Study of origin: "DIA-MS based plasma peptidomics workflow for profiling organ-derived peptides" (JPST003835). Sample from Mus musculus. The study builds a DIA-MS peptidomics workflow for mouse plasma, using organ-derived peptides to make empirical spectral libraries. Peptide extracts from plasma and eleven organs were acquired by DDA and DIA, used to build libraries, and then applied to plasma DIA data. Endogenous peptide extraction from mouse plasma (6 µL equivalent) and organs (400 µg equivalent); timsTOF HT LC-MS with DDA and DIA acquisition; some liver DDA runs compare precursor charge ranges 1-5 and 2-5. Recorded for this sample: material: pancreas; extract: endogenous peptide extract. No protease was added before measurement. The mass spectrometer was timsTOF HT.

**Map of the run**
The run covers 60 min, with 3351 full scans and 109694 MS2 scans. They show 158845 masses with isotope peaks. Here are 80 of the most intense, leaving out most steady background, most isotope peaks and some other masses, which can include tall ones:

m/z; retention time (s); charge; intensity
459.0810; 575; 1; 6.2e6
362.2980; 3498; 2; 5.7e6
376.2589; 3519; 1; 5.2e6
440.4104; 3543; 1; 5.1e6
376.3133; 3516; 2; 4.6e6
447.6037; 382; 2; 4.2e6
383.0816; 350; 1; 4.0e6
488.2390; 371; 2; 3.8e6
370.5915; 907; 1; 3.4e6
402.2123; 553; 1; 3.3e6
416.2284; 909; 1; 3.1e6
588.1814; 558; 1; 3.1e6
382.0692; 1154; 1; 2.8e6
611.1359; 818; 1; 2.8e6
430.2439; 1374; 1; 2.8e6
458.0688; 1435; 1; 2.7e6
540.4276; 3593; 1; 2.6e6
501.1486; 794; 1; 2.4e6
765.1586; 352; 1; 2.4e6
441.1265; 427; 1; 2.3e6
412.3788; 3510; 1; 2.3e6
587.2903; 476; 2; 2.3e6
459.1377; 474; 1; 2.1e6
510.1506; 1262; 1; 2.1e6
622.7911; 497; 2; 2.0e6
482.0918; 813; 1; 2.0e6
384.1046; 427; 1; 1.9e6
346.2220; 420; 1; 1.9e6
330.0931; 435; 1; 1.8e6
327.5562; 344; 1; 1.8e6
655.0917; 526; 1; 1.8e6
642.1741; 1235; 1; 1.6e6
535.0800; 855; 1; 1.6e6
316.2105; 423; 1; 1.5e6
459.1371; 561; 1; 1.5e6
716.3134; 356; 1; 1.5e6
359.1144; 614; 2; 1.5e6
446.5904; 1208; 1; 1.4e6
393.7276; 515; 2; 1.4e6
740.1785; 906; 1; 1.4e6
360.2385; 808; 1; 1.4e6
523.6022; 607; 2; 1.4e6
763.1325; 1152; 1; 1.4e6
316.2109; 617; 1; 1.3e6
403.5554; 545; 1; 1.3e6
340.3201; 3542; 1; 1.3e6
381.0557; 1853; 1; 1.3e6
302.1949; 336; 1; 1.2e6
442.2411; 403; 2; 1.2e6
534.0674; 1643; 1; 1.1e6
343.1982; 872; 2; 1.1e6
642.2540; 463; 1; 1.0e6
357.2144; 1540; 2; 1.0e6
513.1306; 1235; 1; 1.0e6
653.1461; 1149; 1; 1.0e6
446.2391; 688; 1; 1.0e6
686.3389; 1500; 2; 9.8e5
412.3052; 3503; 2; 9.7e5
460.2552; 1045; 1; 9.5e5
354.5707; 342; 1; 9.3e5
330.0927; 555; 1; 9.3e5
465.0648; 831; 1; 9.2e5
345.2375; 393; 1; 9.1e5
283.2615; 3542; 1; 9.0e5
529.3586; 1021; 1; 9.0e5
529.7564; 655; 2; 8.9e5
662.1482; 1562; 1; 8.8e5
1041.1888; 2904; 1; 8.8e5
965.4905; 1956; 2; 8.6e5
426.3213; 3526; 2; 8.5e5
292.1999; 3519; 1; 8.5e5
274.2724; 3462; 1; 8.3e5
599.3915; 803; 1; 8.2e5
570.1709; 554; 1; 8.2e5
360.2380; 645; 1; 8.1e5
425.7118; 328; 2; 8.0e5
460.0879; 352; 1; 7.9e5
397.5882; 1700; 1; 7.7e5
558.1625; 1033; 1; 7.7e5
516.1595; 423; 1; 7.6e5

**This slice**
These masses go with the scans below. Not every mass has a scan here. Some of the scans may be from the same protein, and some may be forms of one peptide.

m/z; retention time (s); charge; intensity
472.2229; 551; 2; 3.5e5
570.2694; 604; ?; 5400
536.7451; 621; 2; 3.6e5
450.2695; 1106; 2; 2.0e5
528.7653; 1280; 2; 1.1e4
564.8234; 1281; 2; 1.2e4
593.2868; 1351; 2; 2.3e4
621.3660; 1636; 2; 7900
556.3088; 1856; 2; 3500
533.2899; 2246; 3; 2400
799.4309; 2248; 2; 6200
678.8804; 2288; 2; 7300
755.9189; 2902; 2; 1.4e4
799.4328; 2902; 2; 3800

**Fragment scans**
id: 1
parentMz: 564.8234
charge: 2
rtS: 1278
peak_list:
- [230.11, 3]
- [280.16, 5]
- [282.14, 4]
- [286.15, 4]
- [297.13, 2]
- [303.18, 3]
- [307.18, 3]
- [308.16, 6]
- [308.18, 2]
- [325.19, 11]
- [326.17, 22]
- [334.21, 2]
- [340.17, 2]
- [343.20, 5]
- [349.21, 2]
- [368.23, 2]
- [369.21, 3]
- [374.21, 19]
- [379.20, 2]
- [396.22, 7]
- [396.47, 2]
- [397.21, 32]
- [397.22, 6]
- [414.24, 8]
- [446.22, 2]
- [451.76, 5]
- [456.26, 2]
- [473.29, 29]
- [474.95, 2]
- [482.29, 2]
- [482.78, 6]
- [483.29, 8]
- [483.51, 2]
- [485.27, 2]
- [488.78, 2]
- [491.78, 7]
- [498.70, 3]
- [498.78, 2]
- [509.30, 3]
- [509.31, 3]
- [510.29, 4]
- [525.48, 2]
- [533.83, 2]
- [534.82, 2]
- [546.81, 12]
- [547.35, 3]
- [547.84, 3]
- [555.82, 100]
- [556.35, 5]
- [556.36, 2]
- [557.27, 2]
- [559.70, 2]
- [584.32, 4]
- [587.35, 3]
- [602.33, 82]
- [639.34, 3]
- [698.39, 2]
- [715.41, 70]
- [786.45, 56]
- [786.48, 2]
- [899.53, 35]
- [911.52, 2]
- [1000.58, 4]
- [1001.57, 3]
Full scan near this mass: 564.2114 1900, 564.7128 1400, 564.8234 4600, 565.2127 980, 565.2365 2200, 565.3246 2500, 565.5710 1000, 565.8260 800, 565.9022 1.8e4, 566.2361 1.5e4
Ions assigned:
mz,ion
303.18,y2 +RQ
374.21,y3 +A
473.29,y4 +V
602.33,y5 +E
715.41,y6 +L
786.45,y7 +A
899.53,y8 +L
1000.58,y9 +T
230.11,b2 +QT
343.20,b3 +L
414.24,b4 +A
491.78,b9 2+
286.15,y2-NH3
456.26,y4-NH3
584.32,y5-H2O
698.39,y6-NH3
349.21,y6-H2O 2+
325.19,b3-H2O
326.17,b3-NH3
396.22,b4-H2O
397.21,b4-NH3
509.31,b5-H2O
510.29,b5-NH3
639.34,b6-NH3
482.78,b9-H2O 2+
555.82,precursor-H2O 2+
Leading candidate: QTLALEVARQ
Reliability: very high
Source protein: Insulin-1 (Ins1, P01325)

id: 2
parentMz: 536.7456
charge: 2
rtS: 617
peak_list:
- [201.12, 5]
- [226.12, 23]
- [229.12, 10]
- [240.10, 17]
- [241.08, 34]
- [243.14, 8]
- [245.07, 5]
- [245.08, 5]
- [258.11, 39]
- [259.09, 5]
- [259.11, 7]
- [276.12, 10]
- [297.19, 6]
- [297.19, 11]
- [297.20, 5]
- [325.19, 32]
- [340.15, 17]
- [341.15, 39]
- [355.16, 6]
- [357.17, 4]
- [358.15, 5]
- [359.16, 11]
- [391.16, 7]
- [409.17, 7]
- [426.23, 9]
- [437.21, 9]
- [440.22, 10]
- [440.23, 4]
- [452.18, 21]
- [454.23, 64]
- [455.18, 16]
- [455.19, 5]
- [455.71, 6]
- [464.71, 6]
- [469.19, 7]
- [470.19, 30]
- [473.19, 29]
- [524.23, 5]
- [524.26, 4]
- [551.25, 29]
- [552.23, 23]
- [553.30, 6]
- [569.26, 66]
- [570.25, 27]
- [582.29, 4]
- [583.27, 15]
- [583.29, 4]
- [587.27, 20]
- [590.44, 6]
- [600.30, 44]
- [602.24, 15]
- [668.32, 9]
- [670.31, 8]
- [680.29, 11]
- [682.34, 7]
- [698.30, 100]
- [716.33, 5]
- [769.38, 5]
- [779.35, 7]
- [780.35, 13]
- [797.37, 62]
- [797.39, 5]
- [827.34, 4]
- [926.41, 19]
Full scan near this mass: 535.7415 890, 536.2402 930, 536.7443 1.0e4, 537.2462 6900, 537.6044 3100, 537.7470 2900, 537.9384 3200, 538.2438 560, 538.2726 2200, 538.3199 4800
Ions assigned:
mz,ion
276.12,y2 +EQ
600.30,y5 +PQV
229.12,b2 +EV
358.15,b3 +E
473.19,b4 +D
570.25,b5 +P
698.30,b6 +Q
797.37,b7 +V
926.41,b8 +E
258.11,y2-H2O
259.09,y2-NH3
357.17,y3-H2O
582.29,y5-H2O
583.27,y5-NH3
827.34,y7-NH3
340.15,b3-H2O
455.18,b4-H2O
552.23,b5-H2O
680.29,b6-H2O
779.35,b7-H2O
780.35,b7-NH3
201.12,a2
670.31,a6
769.38,a7
245.08,int(ED)
325.19,int(PQV)
341.15,int(DPQ)
440.22,int(DPQV)
454.23,int(PQVE)
470.19,int(EDPQ)
Leading candidate: EVEDPQVEQ
Reliability: very high
Source protein: Insulin-1 (Ins1, P01325)

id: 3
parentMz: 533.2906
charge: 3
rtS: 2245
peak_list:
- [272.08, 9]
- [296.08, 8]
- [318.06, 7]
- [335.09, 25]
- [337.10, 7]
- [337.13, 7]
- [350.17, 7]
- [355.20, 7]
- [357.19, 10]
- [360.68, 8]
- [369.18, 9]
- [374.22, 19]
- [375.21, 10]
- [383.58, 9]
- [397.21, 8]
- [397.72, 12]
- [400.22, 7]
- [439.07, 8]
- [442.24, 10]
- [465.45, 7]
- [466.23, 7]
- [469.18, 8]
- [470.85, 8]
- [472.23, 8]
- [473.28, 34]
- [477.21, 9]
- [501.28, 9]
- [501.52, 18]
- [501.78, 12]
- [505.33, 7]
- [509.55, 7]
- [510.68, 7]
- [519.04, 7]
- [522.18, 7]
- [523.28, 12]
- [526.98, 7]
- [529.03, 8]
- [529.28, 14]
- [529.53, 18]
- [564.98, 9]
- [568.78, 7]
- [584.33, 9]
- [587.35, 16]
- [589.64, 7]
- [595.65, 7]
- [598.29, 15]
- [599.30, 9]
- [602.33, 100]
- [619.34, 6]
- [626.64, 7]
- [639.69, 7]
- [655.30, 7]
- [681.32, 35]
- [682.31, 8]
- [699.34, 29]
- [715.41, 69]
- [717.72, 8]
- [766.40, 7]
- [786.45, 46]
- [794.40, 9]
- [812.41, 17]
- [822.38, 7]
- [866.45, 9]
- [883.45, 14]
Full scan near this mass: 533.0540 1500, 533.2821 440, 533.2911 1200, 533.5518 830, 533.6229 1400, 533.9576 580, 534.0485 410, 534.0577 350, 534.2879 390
Compared with scan 1, this peptide measures about 469.22 Da heavier. Recurring here: that scan's y3, y4, y5, y6 and y7. Shifted by that mass: that scan's b2 to 699.34 (b7 here), b3 to 812.41 (b8 here), b4 to 883.45 (b9 here).
Ions assigned:
mz,ion
374.22,y3 +ARQ
473.28,y4 +V
602.33,y5 +E
715.41,y6 +L
786.45,y7 +A
598.29,b6
699.34,b7 +T
812.41,b8 +L
883.45,b9 +A
357.19,y3-NH3
584.33,y5-H2O
681.32,b7-H2O
682.31,b7-NH3
794.40,b8-H2O
Leading candidate: SPGDLQTLALEVARQ
Reliability: very high
Source protein: Insulin-1 (Ins1, P01325)

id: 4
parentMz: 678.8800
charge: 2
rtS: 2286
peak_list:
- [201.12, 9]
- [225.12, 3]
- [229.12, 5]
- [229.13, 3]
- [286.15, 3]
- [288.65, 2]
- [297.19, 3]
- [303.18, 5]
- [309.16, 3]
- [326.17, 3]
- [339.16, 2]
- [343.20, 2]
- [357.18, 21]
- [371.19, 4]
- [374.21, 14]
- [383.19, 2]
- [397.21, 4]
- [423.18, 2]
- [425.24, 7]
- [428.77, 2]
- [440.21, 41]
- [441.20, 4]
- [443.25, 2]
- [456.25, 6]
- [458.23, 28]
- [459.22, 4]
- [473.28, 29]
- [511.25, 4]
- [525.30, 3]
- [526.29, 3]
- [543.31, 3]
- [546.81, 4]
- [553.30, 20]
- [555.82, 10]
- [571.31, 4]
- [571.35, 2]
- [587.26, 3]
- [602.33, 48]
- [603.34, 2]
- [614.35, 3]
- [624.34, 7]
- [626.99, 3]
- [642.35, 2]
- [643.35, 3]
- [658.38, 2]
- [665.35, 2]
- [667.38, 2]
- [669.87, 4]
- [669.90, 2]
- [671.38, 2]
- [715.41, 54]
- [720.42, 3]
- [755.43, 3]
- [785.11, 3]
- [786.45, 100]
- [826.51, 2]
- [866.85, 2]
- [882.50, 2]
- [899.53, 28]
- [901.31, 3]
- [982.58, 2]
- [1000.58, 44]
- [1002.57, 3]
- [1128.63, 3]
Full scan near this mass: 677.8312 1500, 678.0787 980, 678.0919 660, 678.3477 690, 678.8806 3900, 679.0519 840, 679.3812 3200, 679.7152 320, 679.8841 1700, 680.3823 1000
Against scan 1, this peptide measures about 228.11 Da heavier. The peaks in common include scan 1's y2, y3, y4, y5, y6, y7, y8 and y9. Shifted by that mass: scan 1's b2 to 458.23 (b4 here), b3 to 571.31 (b5 here), b4 to 642.35 (b6 here).
Ions assigned:
mz,ion
303.18,y2 +RQ
374.21,y3 +A
473.28,y4 +V
602.33,y5 +E
715.41,y6 +L
786.45,y7 +A
899.53,y8 +L
1000.58,y9 +T
1128.63,y10 +Q
229.12,b2 +DL
357.18,b3 +Q
458.23,b4 +T
571.31,b5 +L
642.35,b6 +A
755.43,b7 +L
286.15,y2-NH3
456.25,y4-NH3
882.50,y8-NH3
982.58,y9-H2O
555.82,y10-H2O 2+
339.16,b3-H2O
440.21,b4-H2O
441.20,b4-NH3
553.30,b5-H2O
624.34,b6-H2O
201.12,a2
543.31,a5
614.35,a6
669.87,precursor-H2O 2+
343.20,int(LQT)
Leading candidate: DLQTLALEVARQ
Reliability: very high
Source protein: Insulin-1 (Ins1, P01325)

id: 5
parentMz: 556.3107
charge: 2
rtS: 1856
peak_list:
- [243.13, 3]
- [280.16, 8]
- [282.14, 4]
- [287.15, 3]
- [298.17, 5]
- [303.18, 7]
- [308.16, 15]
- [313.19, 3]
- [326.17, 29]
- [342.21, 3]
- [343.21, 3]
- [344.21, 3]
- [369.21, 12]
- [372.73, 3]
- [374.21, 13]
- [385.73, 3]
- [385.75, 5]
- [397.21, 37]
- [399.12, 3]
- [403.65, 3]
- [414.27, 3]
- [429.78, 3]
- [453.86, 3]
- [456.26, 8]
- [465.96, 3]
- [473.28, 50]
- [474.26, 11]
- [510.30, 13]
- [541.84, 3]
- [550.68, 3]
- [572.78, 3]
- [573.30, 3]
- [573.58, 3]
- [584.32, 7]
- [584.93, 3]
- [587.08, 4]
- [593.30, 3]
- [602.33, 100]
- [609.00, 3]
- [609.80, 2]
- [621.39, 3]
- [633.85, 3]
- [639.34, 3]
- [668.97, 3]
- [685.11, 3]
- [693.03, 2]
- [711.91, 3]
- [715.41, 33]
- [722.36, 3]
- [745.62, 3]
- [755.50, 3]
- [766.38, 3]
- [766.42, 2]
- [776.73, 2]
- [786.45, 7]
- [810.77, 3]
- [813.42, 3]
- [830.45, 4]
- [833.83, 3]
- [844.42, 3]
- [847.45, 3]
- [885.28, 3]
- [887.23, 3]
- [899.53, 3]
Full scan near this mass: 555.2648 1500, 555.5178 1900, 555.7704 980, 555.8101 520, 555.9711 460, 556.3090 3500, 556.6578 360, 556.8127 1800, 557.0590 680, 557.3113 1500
Against scan 1, the neutral mass is about 17.03 Da lighter. The peaks in common include scan 1's y2, y3, y4, y5, y6, y7 and y8. Shifted by that mass: that scan's b3 to 326.17, b4 to 397.21.
Ions assigned:
mz,ion
303.18,y2 +RQ
374.21,y3 +A
473.28,y4 +V
602.33,y5 +E
715.41,y6 +L
786.45,y7 +A
899.53,y8 +L
326.17,b3 +(pyro)-QTL
397.21,b4 +A
510.30,b5 +L
639.34,b6 +E
456.26,y4-NH3
584.32,y5-H2O
308.16,b3-H2O
474.26,b9-H2O 2+
298.17,a3
369.21,a4
Leading candidate: (pyro)-QTLALEVARQ
Reliability: very high
Source protein: Insulin-1 (Ins1, P01325)

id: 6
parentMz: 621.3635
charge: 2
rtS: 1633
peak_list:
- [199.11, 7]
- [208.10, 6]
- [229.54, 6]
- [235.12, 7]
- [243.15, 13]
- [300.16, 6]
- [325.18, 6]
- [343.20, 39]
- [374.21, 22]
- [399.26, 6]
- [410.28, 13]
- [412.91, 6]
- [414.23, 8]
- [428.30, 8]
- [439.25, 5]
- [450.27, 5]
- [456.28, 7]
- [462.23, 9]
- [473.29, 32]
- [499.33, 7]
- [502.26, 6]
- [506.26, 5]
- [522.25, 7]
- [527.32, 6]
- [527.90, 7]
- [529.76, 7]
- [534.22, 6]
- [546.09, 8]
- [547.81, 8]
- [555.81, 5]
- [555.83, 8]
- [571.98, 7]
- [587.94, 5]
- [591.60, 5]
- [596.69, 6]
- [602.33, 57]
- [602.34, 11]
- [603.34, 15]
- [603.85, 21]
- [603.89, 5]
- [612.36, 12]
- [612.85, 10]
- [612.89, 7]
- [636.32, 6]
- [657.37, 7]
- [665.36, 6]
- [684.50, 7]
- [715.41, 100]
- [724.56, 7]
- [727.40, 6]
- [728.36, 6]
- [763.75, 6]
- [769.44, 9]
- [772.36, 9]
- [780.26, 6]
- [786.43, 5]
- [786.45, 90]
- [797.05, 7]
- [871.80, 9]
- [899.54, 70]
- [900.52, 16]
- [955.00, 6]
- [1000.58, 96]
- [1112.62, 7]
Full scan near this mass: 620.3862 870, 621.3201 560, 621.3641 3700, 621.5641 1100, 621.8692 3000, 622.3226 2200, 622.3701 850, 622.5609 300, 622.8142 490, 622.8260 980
Against scan 1, the neutral mass is about 113.08 Da heavier. Shared peaks include scan 1's y3, y4, y5, y6, y7, y8 and y9. Shifted by that mass: scan 1's b2 to 343.20 (b3 here), b3 to 456.28 (b4 here), b4 to 527.32 (b5 here).
Ions assigned:
mz,ion
374.21,y3 +ARQ
473.29,y4 +V
602.33,y5 +E
715.41,y6 +L
786.45,y7 +A
899.54,y8 +L
450.27,y8 2+
1000.58,y9 +T
343.20,b3 +LQT
456.28,b4 +L
527.32,b5 +A
769.44,b7 +LE
555.81,y10-H2O 2+
325.18,b3-H2O
439.25,b4-NH3
499.33,a5
612.36,precursor-H2O 2+
612.85,precursor-NH3 2+
399.26,int(TLAL)
414.23,int(QTLA)
Leading candidate: LQTLALEVARQ
Reliability: very high
Source protein: Insulin-1 (Ins1, P01325)

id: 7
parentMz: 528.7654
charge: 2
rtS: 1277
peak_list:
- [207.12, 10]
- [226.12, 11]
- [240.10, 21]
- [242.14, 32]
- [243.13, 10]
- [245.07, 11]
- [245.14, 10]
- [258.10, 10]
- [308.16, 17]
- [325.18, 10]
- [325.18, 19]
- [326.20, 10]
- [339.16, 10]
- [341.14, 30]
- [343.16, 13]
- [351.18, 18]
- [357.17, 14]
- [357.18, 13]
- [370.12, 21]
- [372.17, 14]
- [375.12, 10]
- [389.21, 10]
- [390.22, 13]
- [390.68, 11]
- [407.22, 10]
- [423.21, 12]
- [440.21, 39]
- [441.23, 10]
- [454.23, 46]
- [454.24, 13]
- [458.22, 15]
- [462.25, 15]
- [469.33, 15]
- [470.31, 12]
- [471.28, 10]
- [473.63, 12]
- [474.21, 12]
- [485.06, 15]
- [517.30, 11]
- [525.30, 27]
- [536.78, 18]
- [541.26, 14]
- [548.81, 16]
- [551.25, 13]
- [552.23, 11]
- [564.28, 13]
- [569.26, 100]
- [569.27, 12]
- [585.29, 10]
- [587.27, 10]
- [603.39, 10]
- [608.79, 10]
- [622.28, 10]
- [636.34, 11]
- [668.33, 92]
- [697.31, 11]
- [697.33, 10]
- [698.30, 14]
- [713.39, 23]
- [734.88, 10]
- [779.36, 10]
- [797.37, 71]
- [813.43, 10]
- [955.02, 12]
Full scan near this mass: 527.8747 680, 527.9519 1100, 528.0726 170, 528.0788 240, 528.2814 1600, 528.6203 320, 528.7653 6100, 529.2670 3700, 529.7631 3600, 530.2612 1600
Ions assigned:
mz,ion
389.21,y3 +EQL
713.39,y6 +PQV
569.26,b5
668.33,b6 +V
797.37,b7 +E
243.13,y2-NH3
372.17,y3-NH3
551.25,b5-H2O
779.36,b7-H2O
541.26,a5
341.14,int(DPQ)
440.21,int(DPQV)
Leading candidate: VEDPQVEQL
Reliability: very high
Source protein: Insulin-1 (Ins1, P01325)

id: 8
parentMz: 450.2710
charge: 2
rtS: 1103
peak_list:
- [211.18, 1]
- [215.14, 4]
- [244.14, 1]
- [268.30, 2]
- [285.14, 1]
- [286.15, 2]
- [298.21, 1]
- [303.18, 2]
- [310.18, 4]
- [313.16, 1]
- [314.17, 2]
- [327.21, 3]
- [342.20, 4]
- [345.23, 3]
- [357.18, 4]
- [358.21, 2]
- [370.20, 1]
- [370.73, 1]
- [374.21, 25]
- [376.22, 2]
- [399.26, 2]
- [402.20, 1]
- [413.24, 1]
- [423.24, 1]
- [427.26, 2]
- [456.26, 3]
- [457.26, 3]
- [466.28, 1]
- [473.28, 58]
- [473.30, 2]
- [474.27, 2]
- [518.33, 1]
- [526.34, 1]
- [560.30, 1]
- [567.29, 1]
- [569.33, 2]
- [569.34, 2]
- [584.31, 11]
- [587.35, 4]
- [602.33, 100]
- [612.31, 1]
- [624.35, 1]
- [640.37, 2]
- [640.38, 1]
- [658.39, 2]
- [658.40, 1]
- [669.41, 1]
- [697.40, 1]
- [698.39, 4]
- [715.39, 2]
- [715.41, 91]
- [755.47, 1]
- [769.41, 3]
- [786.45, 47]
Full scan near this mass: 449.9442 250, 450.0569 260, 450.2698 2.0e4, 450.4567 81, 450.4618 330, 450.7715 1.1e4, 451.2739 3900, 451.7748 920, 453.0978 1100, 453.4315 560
Compared with scan 1, the neutral mass is about 229.10 Da lighter. Recurring here: scan 1's y2, y3, y4, y5, y6 and y7.
Ions assigned:
mz,ion
303.18,y2 +RQ
374.21,y3 +A
473.28,y4 +V
602.33,y5 +E
715.41,y6 +L
358.21,y6 2+
786.45,y7 +A
298.21,b3 +LAL
427.26,b4 +E
286.15,y2-NH3
357.18,y3-NH3
456.26,y4-NH3
584.31,y5-H2O
697.40,y6-H2O
698.39,y6-NH3
399.26,a4
413.24,int(ALEV)
Leading candidate: LALEVARQ
Reliability: very high
Source protein: Insulin-1 (Ins1, P01325)

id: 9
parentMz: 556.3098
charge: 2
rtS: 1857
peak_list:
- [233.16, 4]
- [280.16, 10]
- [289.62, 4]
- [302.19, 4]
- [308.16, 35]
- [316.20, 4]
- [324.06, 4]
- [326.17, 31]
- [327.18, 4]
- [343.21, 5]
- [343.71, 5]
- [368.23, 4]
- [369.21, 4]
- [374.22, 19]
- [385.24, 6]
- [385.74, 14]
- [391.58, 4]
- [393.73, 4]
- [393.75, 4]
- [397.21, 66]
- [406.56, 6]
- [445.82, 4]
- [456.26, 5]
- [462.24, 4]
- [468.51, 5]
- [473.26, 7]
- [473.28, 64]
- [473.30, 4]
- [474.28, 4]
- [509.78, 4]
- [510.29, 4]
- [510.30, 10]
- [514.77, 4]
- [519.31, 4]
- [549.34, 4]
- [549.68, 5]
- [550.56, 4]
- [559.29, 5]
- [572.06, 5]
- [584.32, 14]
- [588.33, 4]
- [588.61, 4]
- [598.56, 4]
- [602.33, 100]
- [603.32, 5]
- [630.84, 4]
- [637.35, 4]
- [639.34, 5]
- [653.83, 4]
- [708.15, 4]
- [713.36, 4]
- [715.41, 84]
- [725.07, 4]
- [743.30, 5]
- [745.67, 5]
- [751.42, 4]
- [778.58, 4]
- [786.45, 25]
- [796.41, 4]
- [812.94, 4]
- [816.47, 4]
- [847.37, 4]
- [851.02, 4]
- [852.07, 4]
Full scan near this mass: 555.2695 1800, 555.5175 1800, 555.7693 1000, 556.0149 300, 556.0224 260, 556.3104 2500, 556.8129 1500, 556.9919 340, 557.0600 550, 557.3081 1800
Same precursor as scan 5 and at about the same time. Recurring here: that scan's b4, b5, b6, y3, y4, y5, y6 and y7.
Ions assigned:
mz,ion
374.22,y3 +ARQ
473.28,y4 +V
602.33,y5 +E
715.41,y6 +L
786.45,y7 +A
393.73,y7 2+
326.17,b3 +(pyro)-QTL
397.21,b4 +A
510.29,b5 +L
639.34,b6 +E
456.26,y4-NH3
584.32,y5-H2O
308.16,b3-H2O
474.28,b9-H2O 2+
Leading candidate: (pyro)-QTLALEVARQ
Reliability: very high
Source protein: Insulin-1 (Ins1, P01325)

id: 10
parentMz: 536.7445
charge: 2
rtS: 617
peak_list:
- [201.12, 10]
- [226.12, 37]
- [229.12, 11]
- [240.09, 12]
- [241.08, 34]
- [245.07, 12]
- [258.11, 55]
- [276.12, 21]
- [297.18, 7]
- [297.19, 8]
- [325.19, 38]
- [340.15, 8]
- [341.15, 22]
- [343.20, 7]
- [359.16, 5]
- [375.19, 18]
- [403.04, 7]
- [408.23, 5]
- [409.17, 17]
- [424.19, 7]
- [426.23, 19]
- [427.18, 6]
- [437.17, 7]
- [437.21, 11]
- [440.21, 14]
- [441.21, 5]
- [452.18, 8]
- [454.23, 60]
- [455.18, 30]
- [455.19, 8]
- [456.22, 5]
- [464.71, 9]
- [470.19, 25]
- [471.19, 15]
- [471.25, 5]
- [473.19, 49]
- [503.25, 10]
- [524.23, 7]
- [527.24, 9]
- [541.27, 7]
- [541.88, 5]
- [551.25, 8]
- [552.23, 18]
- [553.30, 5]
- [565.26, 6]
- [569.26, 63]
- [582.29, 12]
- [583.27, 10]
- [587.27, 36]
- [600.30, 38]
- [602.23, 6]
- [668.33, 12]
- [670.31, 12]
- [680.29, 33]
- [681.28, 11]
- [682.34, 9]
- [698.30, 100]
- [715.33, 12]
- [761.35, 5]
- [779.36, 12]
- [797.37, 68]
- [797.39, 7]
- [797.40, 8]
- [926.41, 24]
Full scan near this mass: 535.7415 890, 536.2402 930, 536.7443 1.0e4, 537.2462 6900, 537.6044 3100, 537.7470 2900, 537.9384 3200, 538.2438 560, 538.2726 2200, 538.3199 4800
The same precursor as scan 2 and at about the same time. Recurring here: that scan's b2, b4, b6, b7, b8, y2 and y5.
Ions assigned:
mz,ion
276.12,y2 +EQ
375.19,y3 +V
503.25,y4 +Q
600.30,y5 +P
715.33,y6 +D
229.12,b2 +EV
473.19,b4 +ED
698.30,b6 +PQ
797.37,b7 +V
926.41,b8 +E
258.11,y2-H2O
582.29,y5-H2O
583.27,y5-NH3
340.15,b3-H2O
455.18,b4-H2O
552.23,b5-H2O
680.29,b6-H2O
681.28,b6-NH3
779.36,b7-H2O
201.12,a2
325.19,int(PQV)
341.15,int(DPQ)
440.21,int(DPQV)
454.23,int(PQVE)
470.19,int(EDPQ)
Leading candidate: EVEDPQVEQ
Reliability: very high
Source protein: Insulin-1 (Ins1, P01325)

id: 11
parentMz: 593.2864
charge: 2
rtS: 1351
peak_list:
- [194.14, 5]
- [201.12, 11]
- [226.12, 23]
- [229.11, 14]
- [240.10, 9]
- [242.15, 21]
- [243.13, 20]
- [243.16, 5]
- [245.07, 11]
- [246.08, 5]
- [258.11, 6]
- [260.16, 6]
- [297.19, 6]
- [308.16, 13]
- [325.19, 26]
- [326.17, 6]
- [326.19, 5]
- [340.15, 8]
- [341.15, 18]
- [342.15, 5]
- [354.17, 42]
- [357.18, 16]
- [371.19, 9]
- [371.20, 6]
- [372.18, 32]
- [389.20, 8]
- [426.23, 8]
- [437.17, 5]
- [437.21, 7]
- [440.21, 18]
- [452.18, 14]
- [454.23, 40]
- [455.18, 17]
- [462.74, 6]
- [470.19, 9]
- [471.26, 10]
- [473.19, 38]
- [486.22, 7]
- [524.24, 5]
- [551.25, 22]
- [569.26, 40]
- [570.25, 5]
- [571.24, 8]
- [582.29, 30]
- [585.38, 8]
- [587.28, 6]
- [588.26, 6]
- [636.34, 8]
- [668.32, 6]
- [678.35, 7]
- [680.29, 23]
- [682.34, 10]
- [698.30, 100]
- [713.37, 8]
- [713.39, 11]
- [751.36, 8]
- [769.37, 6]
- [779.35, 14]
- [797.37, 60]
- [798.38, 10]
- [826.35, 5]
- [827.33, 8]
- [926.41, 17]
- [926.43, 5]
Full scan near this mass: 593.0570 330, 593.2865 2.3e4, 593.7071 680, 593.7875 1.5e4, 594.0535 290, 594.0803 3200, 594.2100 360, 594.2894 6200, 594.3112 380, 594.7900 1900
Against scan 2, the neutral mass is about 113.08 Da heavier. Shared peaks include scan 2's b4, b5, b6, b7 and b8. Shifted by that mass: scan 2's y2 to 389.20 (y3 here), y5 to 713.39 (y6 here).
Ions assigned:
mz,ion
389.20,y3 +EQL
713.39,y6 +PQV
473.19,b4
570.25,b5 +P
698.30,b6 +Q
797.37,b7 +V
926.41,b8 +E
242.15,y2-H2O
243.13,y2-NH3
371.20,y3-H2O
372.18,y3-NH3
340.15,b3-H2O
455.18,b4-H2O
680.29,b6-H2O
779.35,b7-H2O
201.12,a2
769.37,a7
325.19,int(PQV)
341.15,int(DPQ)
357.18,int(QVE)
440.21,int(DPQV)
454.23,int(PQVE)
470.19,int(EDPQ)
582.29,int(PQVEQ)
Leading candidate: EVEDPQVEQL
Reliability: very high
Source protein: Insulin-1 (Ins1, P01325)

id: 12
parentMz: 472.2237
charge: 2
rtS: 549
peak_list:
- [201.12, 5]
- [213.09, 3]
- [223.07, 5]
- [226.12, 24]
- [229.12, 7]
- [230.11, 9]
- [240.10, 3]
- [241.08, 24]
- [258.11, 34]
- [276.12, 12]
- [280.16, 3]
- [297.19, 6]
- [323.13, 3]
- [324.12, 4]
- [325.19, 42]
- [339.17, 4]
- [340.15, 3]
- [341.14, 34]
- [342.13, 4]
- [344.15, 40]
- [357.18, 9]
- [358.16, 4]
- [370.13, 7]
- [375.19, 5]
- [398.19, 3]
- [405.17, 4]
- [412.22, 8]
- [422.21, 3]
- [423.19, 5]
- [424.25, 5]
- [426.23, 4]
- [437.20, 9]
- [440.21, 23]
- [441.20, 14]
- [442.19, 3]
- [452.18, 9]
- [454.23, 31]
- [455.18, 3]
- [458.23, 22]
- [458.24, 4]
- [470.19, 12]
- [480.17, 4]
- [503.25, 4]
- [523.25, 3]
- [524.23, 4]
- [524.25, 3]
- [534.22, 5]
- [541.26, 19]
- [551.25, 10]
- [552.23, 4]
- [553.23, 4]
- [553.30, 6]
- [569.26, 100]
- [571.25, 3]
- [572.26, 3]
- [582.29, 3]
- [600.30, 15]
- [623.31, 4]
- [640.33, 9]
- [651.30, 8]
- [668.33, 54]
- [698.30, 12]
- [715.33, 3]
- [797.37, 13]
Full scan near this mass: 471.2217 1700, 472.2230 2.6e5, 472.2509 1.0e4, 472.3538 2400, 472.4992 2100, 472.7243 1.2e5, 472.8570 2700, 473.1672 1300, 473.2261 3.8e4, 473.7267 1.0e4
Relative to scan 7, the neutral mass is about 113.08 Da lighter. Recurring here: scan 7's b5, b6 and b7. Moved by the same mass: scan 7's y3 to 276.12 (y2 here), y6 to 600.30 (y5 here).
Ions assigned:
mz,ion
276.12,y2 +EQ
375.19,y3 +V
503.25,y4 +Q
600.30,y5 +P
715.33,y6 +D
229.12,b2 +VE
344.15,b3 +D
441.20,b4 +P
569.26,b5 +Q
668.33,b6 +V
797.37,b7 +E
258.11,y2-H2O
357.18,y3-H2O
358.16,y3-NH3
582.29,y5-H2O
698.30,y6-NH3
423.19,b4-H2O
551.25,b5-H2O
552.23,b5-NH3
651.30,b6-NH3
201.12,a2
541.26,a5
640.33,a6
213.09,int(DP)
226.12,int(PQ)
324.12,int(EDP-H2O)
325.19,int(PQV)
341.14,int(DPQ)
342.13,int(EDP)
440.21,int(DPQV)
454.23,int(PQVE)
470.19,int(EDPQ)
Leading candidate: VEDPQVEQ
Reliability: very high
Source protein: Insulin-1 (Ins1, P01325)

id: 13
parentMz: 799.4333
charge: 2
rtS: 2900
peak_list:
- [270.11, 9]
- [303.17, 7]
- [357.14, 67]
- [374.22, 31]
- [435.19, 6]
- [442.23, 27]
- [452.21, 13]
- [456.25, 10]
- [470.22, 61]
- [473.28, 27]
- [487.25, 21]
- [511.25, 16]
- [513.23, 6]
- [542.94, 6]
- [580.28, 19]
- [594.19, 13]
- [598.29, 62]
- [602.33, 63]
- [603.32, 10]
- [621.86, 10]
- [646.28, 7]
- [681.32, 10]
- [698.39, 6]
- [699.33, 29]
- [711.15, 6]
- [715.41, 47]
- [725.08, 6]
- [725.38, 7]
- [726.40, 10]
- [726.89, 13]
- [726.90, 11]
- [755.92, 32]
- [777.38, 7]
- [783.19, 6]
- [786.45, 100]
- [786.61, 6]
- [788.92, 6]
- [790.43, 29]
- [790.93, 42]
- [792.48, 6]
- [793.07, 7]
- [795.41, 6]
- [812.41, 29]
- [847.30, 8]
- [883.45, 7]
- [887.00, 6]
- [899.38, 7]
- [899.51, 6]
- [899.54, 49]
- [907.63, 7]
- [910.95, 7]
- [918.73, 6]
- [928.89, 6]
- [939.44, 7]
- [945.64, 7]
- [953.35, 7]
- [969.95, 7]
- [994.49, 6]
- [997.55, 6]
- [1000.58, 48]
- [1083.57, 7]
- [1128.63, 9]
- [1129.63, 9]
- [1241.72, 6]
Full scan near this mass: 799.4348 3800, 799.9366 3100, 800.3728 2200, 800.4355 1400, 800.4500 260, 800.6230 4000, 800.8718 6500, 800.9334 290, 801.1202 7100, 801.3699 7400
The same neutral mass as scan 3, in a different charge state, but 11 min later. The peaks in common include that scan's b7, b8, b9, y3, y4, y5, y6 and y7.
Ions assigned:
mz,ion
303.17,y2 +RQ
374.22,y3 +A
473.28,y4 +V
602.33,y5 +E
715.41,y6 +L
786.45,y7 +A
899.54,y8 +L
1000.58,y9 +T
1128.63,y10 +Q
1241.72,y11 +L
755.92,y14 2+ +PGD
357.14,b4
470.22,b5 +L
598.29,b6 +Q
699.33,b7 +T
812.41,b8 +L
883.45,b9 +A
726.40,b14 2+
456.25,y4-NH3
698.39,y6-NH3
452.21,b5-H2O
580.28,b6-H2O
681.32,b7-H2O
442.23,a5
790.43,precursor-H2O 2+
790.93,precursor-NH3 2+
270.11,int(PGD)
511.25,int(PGDLQ)
726.90,b14 2+ isotope
1129.63,y10 isotope
Leading candidate: SPGDLQTLALEVARQ
Reliability: very high
Source protein: Insulin-1 (Ins1, P01325)

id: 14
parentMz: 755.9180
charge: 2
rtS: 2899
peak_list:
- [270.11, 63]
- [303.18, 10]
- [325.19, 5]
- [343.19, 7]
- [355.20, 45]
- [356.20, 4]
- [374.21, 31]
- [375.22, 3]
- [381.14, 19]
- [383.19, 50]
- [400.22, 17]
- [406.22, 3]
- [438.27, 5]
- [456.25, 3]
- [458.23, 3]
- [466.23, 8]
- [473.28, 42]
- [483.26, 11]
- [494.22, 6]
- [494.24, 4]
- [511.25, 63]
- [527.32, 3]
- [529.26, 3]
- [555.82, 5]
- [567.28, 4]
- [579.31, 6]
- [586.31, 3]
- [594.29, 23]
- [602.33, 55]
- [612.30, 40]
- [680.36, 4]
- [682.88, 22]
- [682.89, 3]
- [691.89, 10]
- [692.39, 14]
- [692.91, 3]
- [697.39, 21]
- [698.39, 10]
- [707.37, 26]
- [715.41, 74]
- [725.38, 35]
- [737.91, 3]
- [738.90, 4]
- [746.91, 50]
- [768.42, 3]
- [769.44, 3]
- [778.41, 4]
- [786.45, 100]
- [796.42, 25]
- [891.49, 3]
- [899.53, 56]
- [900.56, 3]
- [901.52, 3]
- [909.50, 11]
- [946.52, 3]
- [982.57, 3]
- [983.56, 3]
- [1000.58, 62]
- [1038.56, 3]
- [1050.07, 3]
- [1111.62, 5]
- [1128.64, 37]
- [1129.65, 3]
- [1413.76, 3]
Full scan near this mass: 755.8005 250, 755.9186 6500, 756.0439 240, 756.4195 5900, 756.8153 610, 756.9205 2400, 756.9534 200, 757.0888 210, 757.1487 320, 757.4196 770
Compared with scan 3, this peptide measures about 87.03 Da lighter. The peaks in common include that scan's y3, y4, y5, y6 and y7. Moved by the same mass: that scan's b6 to 511.25 (b5 here), b7 to 612.30 (b6 here), b8 to 725.38 (b7 here), b9 to 796.42 (b8 here).
Ions assigned:
mz,ion
303.18,y2 +RQ
374.21,y3 +A
473.28,y4 +V
602.33,y5 +E
715.41,y6 +L
786.45,y7 +A
899.53,y8 +L
1000.58,y9 +T
1128.64,y10 +Q
1413.76,y13 +GDL
270.11,b3 +PGD
383.19,b4 +L
511.25,b5 +Q
612.30,b6 +T
725.38,b7 +L
796.42,b8 +A
909.50,b9 +L
1038.56,b10 +E
682.88,b13 2+ +VAR
456.25,y4-NH3
697.39,y6-H2O
698.39,y6-NH3
982.57,y9-H2O
983.56,y9-NH3
1111.62,y10-NH3
555.82,y10-H2O 2+
494.22,b5-NH3
594.29,b6-H2O
707.37,b7-H2O
778.41,b8-H2O
891.49,b9-H2O
355.20,a4
483.26,a5
768.42,a8
746.91,precursor-H2O 2+
458.23,int(DLQT)
Leading candidate: PGDLQTLALEVARQ
Reliability: very high
Source protein: Insulin-1 (Ins1, P01325)

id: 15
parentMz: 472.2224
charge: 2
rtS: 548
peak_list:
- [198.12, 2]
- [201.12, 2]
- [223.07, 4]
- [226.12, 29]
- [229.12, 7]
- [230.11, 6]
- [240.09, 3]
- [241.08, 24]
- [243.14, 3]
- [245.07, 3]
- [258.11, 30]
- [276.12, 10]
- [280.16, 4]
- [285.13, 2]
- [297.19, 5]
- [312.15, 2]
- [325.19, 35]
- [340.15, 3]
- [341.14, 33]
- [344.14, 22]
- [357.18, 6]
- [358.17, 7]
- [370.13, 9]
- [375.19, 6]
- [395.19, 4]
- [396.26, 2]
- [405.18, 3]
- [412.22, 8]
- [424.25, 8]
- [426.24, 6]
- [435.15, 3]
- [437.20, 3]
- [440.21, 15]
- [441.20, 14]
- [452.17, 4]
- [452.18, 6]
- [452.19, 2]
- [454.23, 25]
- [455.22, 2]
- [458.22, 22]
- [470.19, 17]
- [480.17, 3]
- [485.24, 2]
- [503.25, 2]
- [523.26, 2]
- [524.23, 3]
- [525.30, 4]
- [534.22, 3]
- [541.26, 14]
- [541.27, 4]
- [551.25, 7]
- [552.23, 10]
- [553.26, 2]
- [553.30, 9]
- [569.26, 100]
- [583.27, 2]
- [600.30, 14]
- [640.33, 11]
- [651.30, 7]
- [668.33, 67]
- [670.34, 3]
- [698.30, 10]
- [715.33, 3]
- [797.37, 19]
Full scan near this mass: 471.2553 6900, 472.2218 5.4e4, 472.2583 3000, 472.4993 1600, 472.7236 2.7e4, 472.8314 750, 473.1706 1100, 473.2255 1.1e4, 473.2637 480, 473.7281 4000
Same precursor as scan 12 and at about the same time. Recurring here: that scan's b5, b6, b7, y2, y3, y4, y5 and y6.
Ions assigned:
mz,ion
276.12,y2 +EQ
375.19,y3 +V
503.25,y4 +Q
600.30,y5 +P
715.33,y6 +D
229.12,b2 +VE
344.14,b3 +D
441.20,b4 +P
569.26,b5 +Q
668.33,b6 +V
797.37,b7 +E
258.11,y2-H2O
357.18,y3-H2O
485.24,y4-H2O
698.30,y6-NH3
551.25,b5-H2O
552.23,b5-NH3
651.30,b6-NH3
541.26,a5
640.33,a6
325.19,int(PQV)
341.14,int(DPQ)
440.21,int(DPQV)
454.23,int(PQVE)
470.19,int(EDPQ)
Leading candidate: VEDPQVEQ
Reliability: very high
Source protein: Insulin-1 (Ins1, P01325)

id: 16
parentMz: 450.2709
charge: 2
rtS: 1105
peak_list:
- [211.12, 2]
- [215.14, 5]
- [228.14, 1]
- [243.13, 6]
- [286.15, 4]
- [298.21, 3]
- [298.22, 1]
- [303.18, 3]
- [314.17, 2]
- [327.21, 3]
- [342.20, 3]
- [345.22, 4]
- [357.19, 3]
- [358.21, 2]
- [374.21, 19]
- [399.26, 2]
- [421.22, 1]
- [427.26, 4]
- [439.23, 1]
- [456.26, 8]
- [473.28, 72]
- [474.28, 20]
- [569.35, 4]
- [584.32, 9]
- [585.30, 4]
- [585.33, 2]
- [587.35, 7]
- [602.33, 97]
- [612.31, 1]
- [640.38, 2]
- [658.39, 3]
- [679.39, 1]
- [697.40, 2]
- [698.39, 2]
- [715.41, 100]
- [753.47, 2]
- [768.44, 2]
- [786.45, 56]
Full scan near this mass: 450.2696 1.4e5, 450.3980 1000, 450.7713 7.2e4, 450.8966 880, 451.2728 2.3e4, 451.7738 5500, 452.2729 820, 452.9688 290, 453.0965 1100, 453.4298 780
Same precursor as scan 8 and at about the same time. Recurring here: that scan's b4, y2, y3, y4, y5, y6, y6 2+ and y7.
Ions assigned:
mz,ion
303.18,y2 +RQ
374.21,y3 +A
473.28,y4 +V
602.33,y5 +E
715.41,y6 +L
358.21,y6 2+
786.45,y7 +A
298.21,b3 +LAL
427.26,b4 +E
753.47,b7 +VAR
286.15,y2-NH3
357.19,y3-NH3
456.26,y4-NH3
584.32,y5-H2O
585.30,y5-NH3
697.40,y6-H2O
698.39,y6-NH3
768.44,y7-H2O
399.26,a4
228.14,int(AR)
327.21,int(VAR)
342.20,int(LEV)
Leading candidate: LALEVARQ
Reliability: very high
Source protein: Insulin-1 (Ins1, P01325)

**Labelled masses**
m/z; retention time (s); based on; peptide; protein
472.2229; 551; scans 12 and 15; VEDPQVEQ; Ins1
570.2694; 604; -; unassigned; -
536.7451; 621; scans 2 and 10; EVEDPQVEQ; Ins1
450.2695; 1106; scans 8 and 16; LALEVARQ; Ins1
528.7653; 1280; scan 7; VEDPQVEQL; Ins1
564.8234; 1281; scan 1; QTLALEVARQ; Ins1
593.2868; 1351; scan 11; EVEDPQVEQL; Ins1
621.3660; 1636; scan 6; LQTLALEVARQ; Ins1
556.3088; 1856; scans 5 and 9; (pyro)-QTLALEVARQ; Ins1
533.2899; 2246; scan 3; SPGDLQTLALEVARQ; Ins1
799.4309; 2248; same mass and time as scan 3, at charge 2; SPGDLQTLALEVARQ; Ins1
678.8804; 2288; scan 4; DLQTLALEVARQ; Ins1
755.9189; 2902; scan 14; PGDLQTLALEVARQ; Ins1
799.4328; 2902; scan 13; SPGDLQTLALEVARQ; Ins1

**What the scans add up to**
- Scans 1, 2, 3, 4, 5, 6, 7, 8, 9, 10, 11, 12, 13, 14, 15 and 16: 10 peptides of Insulin-1 (Ins1, P01325). These scans cover residues 57-66 and 71-85 of its 108 residues.